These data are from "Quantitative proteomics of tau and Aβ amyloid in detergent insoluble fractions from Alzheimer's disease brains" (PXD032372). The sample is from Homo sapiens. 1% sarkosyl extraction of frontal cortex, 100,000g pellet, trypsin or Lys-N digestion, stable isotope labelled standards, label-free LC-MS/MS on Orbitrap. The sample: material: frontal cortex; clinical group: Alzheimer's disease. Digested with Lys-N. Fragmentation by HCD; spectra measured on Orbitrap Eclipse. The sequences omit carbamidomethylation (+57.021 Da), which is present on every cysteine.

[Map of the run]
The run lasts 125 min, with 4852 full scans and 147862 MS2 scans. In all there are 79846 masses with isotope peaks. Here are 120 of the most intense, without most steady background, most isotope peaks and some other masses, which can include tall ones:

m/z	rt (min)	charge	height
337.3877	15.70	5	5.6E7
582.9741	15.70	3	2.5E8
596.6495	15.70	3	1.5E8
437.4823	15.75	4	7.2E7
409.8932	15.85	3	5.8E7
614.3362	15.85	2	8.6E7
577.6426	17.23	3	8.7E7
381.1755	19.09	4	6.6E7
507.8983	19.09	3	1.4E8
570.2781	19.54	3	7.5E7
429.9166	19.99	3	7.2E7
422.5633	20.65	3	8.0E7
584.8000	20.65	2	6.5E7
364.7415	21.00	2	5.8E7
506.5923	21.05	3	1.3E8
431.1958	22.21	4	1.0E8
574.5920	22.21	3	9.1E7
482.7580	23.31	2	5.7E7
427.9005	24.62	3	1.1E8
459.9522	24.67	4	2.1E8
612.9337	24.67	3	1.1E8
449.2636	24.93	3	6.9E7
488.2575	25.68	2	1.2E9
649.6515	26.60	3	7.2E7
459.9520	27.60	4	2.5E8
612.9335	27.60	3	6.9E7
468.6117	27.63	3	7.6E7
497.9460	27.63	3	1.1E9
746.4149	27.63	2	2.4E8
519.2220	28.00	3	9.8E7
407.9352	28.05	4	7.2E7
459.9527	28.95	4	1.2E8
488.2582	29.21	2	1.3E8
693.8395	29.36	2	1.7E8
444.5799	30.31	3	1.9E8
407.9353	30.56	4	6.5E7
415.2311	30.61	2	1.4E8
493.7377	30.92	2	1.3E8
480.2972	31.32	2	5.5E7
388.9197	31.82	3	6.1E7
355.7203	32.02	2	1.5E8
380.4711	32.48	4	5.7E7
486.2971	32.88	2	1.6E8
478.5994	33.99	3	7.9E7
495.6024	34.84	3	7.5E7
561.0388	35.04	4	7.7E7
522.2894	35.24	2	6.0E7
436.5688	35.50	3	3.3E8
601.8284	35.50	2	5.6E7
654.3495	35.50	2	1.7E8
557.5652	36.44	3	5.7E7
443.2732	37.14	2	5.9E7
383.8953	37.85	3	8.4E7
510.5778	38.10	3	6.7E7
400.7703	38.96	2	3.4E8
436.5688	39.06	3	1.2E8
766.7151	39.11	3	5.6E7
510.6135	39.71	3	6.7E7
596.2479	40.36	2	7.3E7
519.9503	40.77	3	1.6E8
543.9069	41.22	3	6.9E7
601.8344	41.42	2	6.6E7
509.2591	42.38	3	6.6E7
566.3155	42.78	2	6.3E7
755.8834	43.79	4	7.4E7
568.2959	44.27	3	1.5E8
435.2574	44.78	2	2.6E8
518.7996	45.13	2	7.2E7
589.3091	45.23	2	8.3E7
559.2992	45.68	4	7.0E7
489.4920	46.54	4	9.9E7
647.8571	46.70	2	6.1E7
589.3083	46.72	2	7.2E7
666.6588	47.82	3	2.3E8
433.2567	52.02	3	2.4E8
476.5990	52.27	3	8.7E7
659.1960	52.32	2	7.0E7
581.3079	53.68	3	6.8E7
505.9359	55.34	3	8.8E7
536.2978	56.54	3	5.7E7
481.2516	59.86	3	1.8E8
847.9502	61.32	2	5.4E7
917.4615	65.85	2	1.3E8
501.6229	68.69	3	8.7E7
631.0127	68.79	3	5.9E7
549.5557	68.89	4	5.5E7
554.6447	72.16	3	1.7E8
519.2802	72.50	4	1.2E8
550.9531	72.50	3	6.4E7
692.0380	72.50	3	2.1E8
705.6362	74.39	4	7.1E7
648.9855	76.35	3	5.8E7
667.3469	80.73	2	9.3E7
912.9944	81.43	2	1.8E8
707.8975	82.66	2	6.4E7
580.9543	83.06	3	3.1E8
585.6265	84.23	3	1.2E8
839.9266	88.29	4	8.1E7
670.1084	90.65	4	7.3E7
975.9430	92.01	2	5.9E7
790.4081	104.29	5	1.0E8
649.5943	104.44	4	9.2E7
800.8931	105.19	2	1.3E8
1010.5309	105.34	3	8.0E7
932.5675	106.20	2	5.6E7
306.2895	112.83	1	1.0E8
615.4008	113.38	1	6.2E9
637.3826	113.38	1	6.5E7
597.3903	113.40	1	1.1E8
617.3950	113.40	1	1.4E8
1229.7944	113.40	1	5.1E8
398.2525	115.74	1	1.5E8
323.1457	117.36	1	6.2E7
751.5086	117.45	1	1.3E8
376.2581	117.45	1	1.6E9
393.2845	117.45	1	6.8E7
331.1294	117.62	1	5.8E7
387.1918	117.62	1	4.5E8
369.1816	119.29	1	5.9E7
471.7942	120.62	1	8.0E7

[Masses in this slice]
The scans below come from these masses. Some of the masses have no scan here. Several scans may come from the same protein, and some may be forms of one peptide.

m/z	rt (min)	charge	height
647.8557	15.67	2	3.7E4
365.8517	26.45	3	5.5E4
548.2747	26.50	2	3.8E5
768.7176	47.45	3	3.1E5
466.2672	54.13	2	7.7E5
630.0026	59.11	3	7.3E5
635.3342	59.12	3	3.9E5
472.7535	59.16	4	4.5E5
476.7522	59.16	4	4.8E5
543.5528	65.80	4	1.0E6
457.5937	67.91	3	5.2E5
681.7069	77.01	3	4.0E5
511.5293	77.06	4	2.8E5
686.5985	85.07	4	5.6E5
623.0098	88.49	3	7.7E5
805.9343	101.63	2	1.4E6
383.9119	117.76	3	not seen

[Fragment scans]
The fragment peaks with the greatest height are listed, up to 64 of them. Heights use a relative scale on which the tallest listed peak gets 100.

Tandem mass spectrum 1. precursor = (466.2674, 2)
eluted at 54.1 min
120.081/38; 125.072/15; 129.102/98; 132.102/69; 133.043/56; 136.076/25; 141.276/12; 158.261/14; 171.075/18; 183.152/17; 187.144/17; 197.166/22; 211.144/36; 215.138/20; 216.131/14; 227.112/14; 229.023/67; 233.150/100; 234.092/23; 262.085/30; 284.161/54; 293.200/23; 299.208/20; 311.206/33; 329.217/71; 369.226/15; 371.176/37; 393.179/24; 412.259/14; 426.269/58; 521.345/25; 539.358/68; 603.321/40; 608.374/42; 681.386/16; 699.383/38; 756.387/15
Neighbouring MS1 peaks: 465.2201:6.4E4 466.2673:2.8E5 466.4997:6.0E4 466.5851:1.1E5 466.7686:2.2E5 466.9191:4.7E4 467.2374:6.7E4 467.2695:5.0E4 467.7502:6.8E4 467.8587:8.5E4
Assignment: KSIPICTL
Confidence in the match: 0.99
Other contenders: none in contention
Annotated peaks: y1 132.102, C(cam) immonium 133.043, internal IP 211.144, y2-H2O 215.138, b2 216.131, y2 233.150, internal CT-CO 234.092, internal CT 262.085, b3-H2O 311.206, b3 329.217, internal PIC 371.176, y3 393.179, b4 426.269, b5-H2O 521.345, b5 539.358, y5 603.321, b6-H2O 681.386, b6 699.383

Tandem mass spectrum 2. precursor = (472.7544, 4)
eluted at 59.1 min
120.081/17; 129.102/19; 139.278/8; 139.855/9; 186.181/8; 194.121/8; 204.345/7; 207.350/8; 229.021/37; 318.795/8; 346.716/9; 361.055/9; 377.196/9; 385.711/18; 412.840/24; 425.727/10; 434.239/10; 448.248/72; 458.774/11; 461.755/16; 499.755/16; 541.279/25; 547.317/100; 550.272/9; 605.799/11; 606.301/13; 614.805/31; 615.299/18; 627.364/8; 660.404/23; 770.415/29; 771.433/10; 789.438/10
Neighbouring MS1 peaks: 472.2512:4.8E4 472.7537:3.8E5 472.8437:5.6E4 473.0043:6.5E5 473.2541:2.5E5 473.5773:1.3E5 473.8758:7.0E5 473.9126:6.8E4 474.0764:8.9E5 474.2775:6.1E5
Assignment: KERLDQPMTEIVSRVS
Confidence in the match: 0.90
Other contenders: none in contention
Annotated peaks: b6-NH3(2+) 377.196, b6(2+) 385.711, b7-NH3(2+) 425.727, b7(2+) 434.239, y4 448.248, b8(2+) 499.755, b9-H2O(2+) 541.279, y5 547.317, b9(2+) 550.272, b10-H2O(2+) 605.799, b10-NH3(2+) 606.301, b10(2+) 614.805, y6 660.404, b6 770.415, y7-H2O 771.433, y7 789.438

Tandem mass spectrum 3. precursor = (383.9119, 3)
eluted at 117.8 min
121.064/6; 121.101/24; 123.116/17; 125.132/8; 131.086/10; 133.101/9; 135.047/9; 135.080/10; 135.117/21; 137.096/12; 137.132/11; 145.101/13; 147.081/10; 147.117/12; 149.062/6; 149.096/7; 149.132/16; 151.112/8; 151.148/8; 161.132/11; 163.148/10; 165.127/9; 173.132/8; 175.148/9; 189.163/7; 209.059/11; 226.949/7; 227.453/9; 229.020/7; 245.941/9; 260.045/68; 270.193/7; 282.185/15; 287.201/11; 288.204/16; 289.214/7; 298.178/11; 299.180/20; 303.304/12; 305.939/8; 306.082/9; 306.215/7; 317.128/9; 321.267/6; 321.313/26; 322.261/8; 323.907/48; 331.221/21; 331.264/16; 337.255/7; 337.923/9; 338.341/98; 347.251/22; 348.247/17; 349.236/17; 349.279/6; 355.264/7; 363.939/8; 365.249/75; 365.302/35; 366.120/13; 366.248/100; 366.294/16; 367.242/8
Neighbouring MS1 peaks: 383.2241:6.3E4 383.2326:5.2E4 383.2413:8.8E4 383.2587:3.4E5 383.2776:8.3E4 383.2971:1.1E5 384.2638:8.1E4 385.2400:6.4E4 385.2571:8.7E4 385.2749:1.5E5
Assignment: unknown

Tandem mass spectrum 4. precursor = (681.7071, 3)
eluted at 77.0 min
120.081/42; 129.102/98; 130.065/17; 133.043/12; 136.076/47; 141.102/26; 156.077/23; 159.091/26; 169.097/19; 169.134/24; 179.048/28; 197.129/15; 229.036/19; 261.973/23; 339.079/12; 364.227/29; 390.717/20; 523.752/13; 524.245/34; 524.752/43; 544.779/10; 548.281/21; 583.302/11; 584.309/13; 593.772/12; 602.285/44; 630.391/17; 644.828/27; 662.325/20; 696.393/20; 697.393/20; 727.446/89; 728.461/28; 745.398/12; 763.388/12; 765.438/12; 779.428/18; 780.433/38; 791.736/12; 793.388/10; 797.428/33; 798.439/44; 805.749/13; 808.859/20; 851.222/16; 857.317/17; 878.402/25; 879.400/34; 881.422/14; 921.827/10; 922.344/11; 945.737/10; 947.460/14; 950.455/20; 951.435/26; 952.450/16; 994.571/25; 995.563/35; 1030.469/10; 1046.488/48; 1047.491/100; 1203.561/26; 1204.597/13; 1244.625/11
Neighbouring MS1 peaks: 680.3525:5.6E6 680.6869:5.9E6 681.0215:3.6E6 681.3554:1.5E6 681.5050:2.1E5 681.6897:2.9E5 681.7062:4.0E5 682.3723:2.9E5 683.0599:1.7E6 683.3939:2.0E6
Assignment: KEQRLNFGDDIPSALRIA
Confidence in the match: 0.60
Other contenders: none in contention
Annotated peaks: F immonium 120.081, y7(2+) 364.227, b9(2+) 544.779, b10-NH3(2+) 593.772, b10(2+) 602.285, y6 630.391, y7 727.446, b10 1203.561
Probably co-isolated: KEDPLLTPVPASENPFRE (3+, m/z 680.35): y4 548.281, y5 662.325, b6 696.393, y7 878.402, y9 1046.488

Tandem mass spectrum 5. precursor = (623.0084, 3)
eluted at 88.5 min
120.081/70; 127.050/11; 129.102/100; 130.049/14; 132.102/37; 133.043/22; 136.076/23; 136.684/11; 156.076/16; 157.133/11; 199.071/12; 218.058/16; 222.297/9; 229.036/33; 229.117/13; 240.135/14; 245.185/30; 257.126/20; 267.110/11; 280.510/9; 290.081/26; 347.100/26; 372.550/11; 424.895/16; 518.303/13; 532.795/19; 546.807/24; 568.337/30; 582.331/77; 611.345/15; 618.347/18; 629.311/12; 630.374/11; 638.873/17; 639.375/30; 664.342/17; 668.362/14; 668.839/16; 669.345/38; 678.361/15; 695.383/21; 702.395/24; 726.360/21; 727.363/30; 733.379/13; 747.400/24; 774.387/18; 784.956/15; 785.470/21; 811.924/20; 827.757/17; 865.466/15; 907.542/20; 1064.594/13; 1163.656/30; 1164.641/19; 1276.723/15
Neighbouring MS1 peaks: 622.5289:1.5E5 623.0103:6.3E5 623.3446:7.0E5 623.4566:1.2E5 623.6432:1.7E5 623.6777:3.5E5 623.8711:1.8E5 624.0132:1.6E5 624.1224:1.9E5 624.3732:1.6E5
Assignment: KQKYFLVGAGAIGCELL
Confidence in the match: 0.99
Other contenders: none in contention
Annotated peaks: b2-H2O(2+) 120.081, y1 132.102, C(cam) immonium 133.043, Y immonium 136.076, b2-NH3 240.135, y2 245.185, internal GAGA 257.126, internal GCE 347.100, b9(2+) 518.303, b10(2+) 546.807, b11(2+) 582.331, b12(2+) 638.873, b5-NH3 678.361, b5 695.383, b14(2+) 747.400, b15(2+) 811.924, b7 907.542, b11 1163.656, b12 1276.723

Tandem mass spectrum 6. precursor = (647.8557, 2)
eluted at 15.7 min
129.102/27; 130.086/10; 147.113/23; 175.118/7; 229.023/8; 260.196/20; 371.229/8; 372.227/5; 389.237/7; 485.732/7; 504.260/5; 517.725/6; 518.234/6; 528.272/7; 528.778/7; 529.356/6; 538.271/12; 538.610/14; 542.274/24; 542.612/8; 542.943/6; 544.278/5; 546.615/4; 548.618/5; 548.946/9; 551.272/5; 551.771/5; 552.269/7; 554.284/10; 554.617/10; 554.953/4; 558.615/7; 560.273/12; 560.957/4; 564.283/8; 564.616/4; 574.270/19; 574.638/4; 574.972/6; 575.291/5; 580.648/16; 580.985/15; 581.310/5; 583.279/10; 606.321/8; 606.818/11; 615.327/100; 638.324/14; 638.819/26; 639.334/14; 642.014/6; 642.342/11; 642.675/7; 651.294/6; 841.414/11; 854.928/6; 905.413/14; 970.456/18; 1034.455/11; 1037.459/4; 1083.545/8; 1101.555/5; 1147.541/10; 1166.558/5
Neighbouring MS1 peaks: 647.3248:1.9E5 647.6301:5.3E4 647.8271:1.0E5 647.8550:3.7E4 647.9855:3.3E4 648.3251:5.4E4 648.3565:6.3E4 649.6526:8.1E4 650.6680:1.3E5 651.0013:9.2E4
Assignment: not identified

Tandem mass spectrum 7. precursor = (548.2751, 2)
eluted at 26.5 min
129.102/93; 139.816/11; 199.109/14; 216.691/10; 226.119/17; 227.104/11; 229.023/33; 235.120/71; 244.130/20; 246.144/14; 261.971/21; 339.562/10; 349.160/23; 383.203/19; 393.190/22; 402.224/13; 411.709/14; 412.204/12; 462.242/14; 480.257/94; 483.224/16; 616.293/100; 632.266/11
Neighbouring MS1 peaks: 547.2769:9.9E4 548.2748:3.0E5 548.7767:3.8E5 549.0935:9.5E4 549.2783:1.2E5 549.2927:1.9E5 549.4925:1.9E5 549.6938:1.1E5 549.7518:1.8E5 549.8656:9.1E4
Assignment: KDSVADPHNL
Confidence in the match: 0.90
Other contenders: none in contention
Annotated peaks: b2-H2O 226.119, b2-NH3 227.104, internal PH 235.120, b2 244.130, y2 246.144, internal PHN 349.160, y3 383.203, y4-H2O 462.242, y4 480.257, b6 616.293

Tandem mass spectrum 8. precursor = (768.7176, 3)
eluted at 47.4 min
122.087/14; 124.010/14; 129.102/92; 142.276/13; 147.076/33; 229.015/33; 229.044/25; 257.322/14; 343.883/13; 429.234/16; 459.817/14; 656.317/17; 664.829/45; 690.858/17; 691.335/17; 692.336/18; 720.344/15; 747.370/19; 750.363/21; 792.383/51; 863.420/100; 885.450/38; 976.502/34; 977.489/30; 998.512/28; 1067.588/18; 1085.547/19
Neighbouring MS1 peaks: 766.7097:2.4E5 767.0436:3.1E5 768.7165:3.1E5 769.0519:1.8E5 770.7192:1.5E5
Assignment: KATQQAEQLSNELATERSTAQ
Confidence in the match: 0.90
Other contenders: none in contention
Annotated peaks: y1 147.076, b12-NH3(2+) 656.317, b12(2+) 664.829, y6 691.335, y7 792.383, y8 863.420, b8 885.450, y9 976.502, b9 998.512, b10 1085.547

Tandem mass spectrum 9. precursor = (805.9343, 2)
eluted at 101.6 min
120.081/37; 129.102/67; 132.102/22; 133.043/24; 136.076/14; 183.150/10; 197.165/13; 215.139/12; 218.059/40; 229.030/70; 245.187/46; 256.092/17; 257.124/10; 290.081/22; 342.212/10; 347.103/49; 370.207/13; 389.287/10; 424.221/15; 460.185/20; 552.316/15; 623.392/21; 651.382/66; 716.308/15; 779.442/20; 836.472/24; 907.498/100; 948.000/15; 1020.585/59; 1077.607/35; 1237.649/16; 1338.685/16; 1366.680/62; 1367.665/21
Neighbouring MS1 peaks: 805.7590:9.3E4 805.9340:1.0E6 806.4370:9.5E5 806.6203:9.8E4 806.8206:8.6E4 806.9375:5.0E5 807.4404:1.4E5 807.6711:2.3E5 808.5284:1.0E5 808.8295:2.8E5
Against scan 5, this peptide measures about 256.15 Da lighter. The peaks in common include that scan's y1 and y2. Shifted by that mass: that scan's b7 to 651.382 (b5 here), b11 to 907.498 (b9 here), b12 to 1020.585 (b10 here).
Assignment: KYFLVGAGAIGCELL
Confidence in the match: 0.99
Other contenders: none in contention
Annotated peaks: F immonium 120.081, y1 132.102, C(cam) immonium 133.043, Y immonium 136.076, internal GC 218.059, y2 245.187, internal GAGA 257.124, internal CE 290.081, internal GCE 347.103, internal YFL 424.221, internal IGCE 460.185, b4 552.316, a5 623.392, b5 651.382, b7 779.442, b8 836.472, b9 907.498, b10 1020.585, b11 1077.607, b12 1237.649, a13 1338.685, b13 1366.680

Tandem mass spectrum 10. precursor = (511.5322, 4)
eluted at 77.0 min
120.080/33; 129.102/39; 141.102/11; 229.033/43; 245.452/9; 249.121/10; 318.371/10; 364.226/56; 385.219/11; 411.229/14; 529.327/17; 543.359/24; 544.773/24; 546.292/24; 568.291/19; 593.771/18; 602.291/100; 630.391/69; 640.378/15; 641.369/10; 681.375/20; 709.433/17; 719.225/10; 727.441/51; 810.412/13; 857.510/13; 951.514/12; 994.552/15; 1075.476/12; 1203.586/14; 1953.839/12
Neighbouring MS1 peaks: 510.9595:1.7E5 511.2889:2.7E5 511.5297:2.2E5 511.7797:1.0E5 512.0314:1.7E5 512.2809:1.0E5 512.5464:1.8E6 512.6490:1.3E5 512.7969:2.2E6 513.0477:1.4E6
Assignment: KEQRLNFGDDIPSALRIA
Confidence in the match: 0.90
Other contenders: none in contention
Annotated peaks: F immonium 120.080, y7(2+) 364.226, b6(2+) 385.219, y5 543.359, b9(2+) 544.773, b10-NH3(2+) 593.771, b10(2+) 602.291, y6 630.391, y7-H2O 709.433, y7 727.441

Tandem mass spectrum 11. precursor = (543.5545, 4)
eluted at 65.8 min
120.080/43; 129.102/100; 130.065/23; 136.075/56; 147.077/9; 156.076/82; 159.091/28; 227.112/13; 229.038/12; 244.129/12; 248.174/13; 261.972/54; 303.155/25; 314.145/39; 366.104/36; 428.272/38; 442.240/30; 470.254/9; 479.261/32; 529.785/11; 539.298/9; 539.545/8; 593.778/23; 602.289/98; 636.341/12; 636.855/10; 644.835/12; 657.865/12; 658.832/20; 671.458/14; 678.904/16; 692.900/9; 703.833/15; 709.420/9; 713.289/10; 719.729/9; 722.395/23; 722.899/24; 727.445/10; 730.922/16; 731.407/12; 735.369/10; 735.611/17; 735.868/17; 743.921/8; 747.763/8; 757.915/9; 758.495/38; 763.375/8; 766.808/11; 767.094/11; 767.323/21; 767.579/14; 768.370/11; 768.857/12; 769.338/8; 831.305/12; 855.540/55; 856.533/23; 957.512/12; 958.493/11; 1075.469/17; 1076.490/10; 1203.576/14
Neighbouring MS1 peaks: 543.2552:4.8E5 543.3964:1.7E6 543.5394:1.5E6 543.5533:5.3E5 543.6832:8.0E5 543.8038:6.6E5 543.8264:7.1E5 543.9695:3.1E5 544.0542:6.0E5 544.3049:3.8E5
Against scan 10, the neutral mass is about 128.09 Da heavier. Recurring here: that scan's b10(2+). Shifted by that mass, divided by the ion's charge: scan 10's y5 to 671.458 (y6 here), y6 to 758.495 (y7 here), y7 to 855.540 (y8 here), y7(2+) to 428.272 (y8(2+) here).
Assignment: KEQRLNFGDDIPSALRIAK
Confidence in the match: 0.60
Other contenders: none in contention
Annotated peaks: F immonium 120.080, y1-H2O 129.102, y8(2+) 428.272, precursor-NH3(4+) 539.298, precursor-NH3(4+) iso1 539.545, b10-NH3(2+) 593.778, b10(2+) 602.289, b11(2+) 658.832, y6 671.458, y7 758.495, y8 855.540, b10 1203.576

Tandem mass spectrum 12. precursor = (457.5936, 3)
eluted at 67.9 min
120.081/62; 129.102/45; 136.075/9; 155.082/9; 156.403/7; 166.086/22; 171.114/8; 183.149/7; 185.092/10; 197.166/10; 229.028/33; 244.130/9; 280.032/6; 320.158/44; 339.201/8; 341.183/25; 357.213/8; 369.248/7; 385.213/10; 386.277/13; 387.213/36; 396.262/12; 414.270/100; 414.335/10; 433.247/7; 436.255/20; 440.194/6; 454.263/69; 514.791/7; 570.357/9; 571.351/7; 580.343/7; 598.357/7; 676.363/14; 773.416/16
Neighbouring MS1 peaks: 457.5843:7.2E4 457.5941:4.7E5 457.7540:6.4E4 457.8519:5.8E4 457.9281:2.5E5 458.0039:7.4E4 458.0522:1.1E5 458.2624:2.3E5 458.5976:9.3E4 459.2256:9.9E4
Assignment: KATLPSPDKLPGF
Confidence in the match: 0.99
Other contenders: none in contention
Annotated peaks: F immonium 120.081, internal PG 155.082, y1 166.086, internal PS 185.092, internal DK 244.130, y3 320.158, b7-H2O(2+) 339.201, internal PDK 341.183, internal DKL 357.213, a4 386.277, y7(2+) 387.213, b4-H2O 396.262, b4 414.270, y4 433.247, internal PDKL 454.263, a6 570.357, b6-H2O 580.343, b6 598.357, y6 676.363, y7 773.416

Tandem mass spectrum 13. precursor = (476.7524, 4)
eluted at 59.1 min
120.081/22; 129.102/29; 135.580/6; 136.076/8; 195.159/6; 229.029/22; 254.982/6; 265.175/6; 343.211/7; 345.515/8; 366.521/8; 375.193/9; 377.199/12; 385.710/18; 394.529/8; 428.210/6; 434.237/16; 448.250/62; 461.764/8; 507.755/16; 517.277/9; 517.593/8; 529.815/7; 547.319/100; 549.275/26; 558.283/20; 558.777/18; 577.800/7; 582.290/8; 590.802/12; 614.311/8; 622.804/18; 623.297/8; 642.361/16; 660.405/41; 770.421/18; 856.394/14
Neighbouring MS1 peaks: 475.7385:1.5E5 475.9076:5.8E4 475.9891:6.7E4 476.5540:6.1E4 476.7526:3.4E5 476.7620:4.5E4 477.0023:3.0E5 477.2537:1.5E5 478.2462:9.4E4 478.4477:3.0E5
Against scan 2, the neutral mass is about 15.99 Da heavier. The peaks in common include that scan's b6, b6(2+), b7(2+), y4, y5 and y6. Shifted by that mass, divided by the ion's charge: that scan's b8(2+) to 507.755, b10(2+) to 622.804.
Assignment: KERLDQPM[+15.9949]TEIVSRVS
Confidence in the match: 0.99
Other contenders: none in contention
Annotated peaks: y3-H2O 343.211, b6-NH3(2+) 377.199, b6(2+) 385.710, b7(2+) 434.237, y4 448.250, b8(2+) 507.755, y5 547.319, b9-H2O(2+) 549.275, b9(2+) 558.283, b10(2+) 622.804, b5 642.361, y6 660.405, b6 770.421

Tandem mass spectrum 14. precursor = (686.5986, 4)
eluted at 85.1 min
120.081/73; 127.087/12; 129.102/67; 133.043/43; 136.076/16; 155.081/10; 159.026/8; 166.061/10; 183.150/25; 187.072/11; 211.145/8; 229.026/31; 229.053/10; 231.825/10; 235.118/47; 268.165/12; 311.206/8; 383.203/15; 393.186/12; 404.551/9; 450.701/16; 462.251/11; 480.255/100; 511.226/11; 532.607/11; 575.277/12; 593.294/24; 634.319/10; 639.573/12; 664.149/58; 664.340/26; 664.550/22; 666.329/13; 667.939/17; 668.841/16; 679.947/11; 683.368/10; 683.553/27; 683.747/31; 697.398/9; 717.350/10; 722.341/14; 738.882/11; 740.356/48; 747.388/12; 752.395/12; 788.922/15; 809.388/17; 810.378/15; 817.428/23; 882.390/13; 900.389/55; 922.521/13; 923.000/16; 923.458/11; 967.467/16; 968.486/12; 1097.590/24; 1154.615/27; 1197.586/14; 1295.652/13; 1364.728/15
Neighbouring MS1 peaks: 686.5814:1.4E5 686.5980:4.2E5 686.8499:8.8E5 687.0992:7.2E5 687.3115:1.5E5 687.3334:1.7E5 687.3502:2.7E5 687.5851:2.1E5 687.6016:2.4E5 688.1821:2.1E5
Assignment: KTFDTFCPLGPALVTKDSVADPHNL
Confidence in the match: 0.90
Other contenders: none in contention
Annotated peaks: F immonium 120.081, C(cam) immonium 133.043, internal PLG 268.165, y3 383.203, b7(2+) 450.701, y4 480.255, b5-H2O 575.277, b5 593.294, y6 666.329, b6-H2O 722.341, b6 740.356, y7-H2O 747.388, y15(2+) 788.922, y16(2+) 817.428, b7-H2O 882.390, b7 900.389, y9 967.467, y12 1295.652

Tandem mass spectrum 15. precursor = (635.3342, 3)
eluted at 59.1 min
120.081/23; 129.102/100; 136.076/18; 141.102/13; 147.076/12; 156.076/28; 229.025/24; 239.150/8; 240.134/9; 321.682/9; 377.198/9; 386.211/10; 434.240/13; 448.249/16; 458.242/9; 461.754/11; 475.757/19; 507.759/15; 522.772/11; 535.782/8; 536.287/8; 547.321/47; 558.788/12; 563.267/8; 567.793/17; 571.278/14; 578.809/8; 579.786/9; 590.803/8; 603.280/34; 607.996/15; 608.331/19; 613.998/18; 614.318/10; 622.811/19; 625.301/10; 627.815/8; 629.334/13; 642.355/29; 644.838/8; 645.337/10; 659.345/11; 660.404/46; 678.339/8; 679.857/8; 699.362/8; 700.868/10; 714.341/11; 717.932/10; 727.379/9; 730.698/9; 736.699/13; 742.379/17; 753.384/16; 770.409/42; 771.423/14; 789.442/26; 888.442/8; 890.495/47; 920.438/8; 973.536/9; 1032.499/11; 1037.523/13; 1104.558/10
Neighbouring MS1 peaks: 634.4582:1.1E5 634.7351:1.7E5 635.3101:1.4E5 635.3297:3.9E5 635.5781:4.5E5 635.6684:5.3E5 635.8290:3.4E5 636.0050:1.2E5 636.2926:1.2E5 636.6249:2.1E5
The same neutral mass as scan 13, in a different charge state and at about the same time. Shared peaks include that scan's b5, b6, b7(2+), b8(2+), b10(2+), y4, y5 and y6.
Assignment: KERLDQPM[+15.9949]TEIVSRVS
Confidence in the match: 0.99
Other contenders: none in contention
Annotated peaks: b2-H2O 240.134, b5(2+) 321.682, b6-NH3(2+) 377.198, b7(2+) 434.240, y4 448.249, b8(2+) 507.759, y5 547.321, y10-H2O(2+) 558.788, y10(2+) 567.793, precursor-CH4SO(3+) 613.998, b10(2+) 622.811, precursor-H2O(3+) 629.334, b5 642.355, y6 660.404, b6-NH3 753.384, b6 770.409, y7-H2O 771.423, y7 789.442, y15(2+) 888.442, y8 890.495, y9-CH4SO 973.536, y9 1037.523

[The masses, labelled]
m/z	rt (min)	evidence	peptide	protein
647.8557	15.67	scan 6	not assigned	-
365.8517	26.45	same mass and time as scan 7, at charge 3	KDSVADPHNL	FAHD2B (or a close relative)
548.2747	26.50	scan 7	KDSVADPHNL	FAHD2B (or a close relative)
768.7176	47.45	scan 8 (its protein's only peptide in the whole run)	KATQQAEQLSNELATERSTAQ	MYH11 (rests on one peptide)
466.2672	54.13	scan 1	KSIPICTL	UBA1
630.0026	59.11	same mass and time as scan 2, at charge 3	KERLDQPMTEIVSRVS	UBA1
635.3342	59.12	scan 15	KERLDQPM[+15.9949]TEIVSRVS	UBA1
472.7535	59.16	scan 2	KERLDQPMTEIVSRVS	UBA1
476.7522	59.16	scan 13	KERLDQPM[+15.9949]TEIVSRVS	UBA1
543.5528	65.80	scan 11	KEQRLNFGDDIPSALRIAK (uncertain)	STUB1, if the peptide is right
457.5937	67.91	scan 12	KATLPSPDKLPGF	UBA1
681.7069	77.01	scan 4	KEQRLNFGDDIPSALRIA (uncertain)	STUB1, if the peptide is right
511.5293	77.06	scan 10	KEQRLNFGDDIPSALRIA	STUB1
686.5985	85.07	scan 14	KTFDTFCPLGPALVTKDSVADPHNL	FAHD2B (or a close relative)
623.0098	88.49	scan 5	KQKYFLVGAGAIGCELL	UBA1
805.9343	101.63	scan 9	KYFLVGAGAIGCELL	UBA1
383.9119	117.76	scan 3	not assigned	-

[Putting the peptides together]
- Scans 1, 2, 5, 9, 12, 13 and 15: 5 peptides of Ubiquitin-like modifier-activating enzyme 1 (UBA1, P22314). These scans cover residues 468-484, 627-634, 830-842 and 1008-1023 of its 1058 residues.
- Scans 7 and 14: 2 peptides of Oxaloacetate tautomerase FAHD2B, mitochondrial (FAHD2B, Q6P2I3). These scans cover residues 209-233 of its 314 residues. Each could also come from a close relative.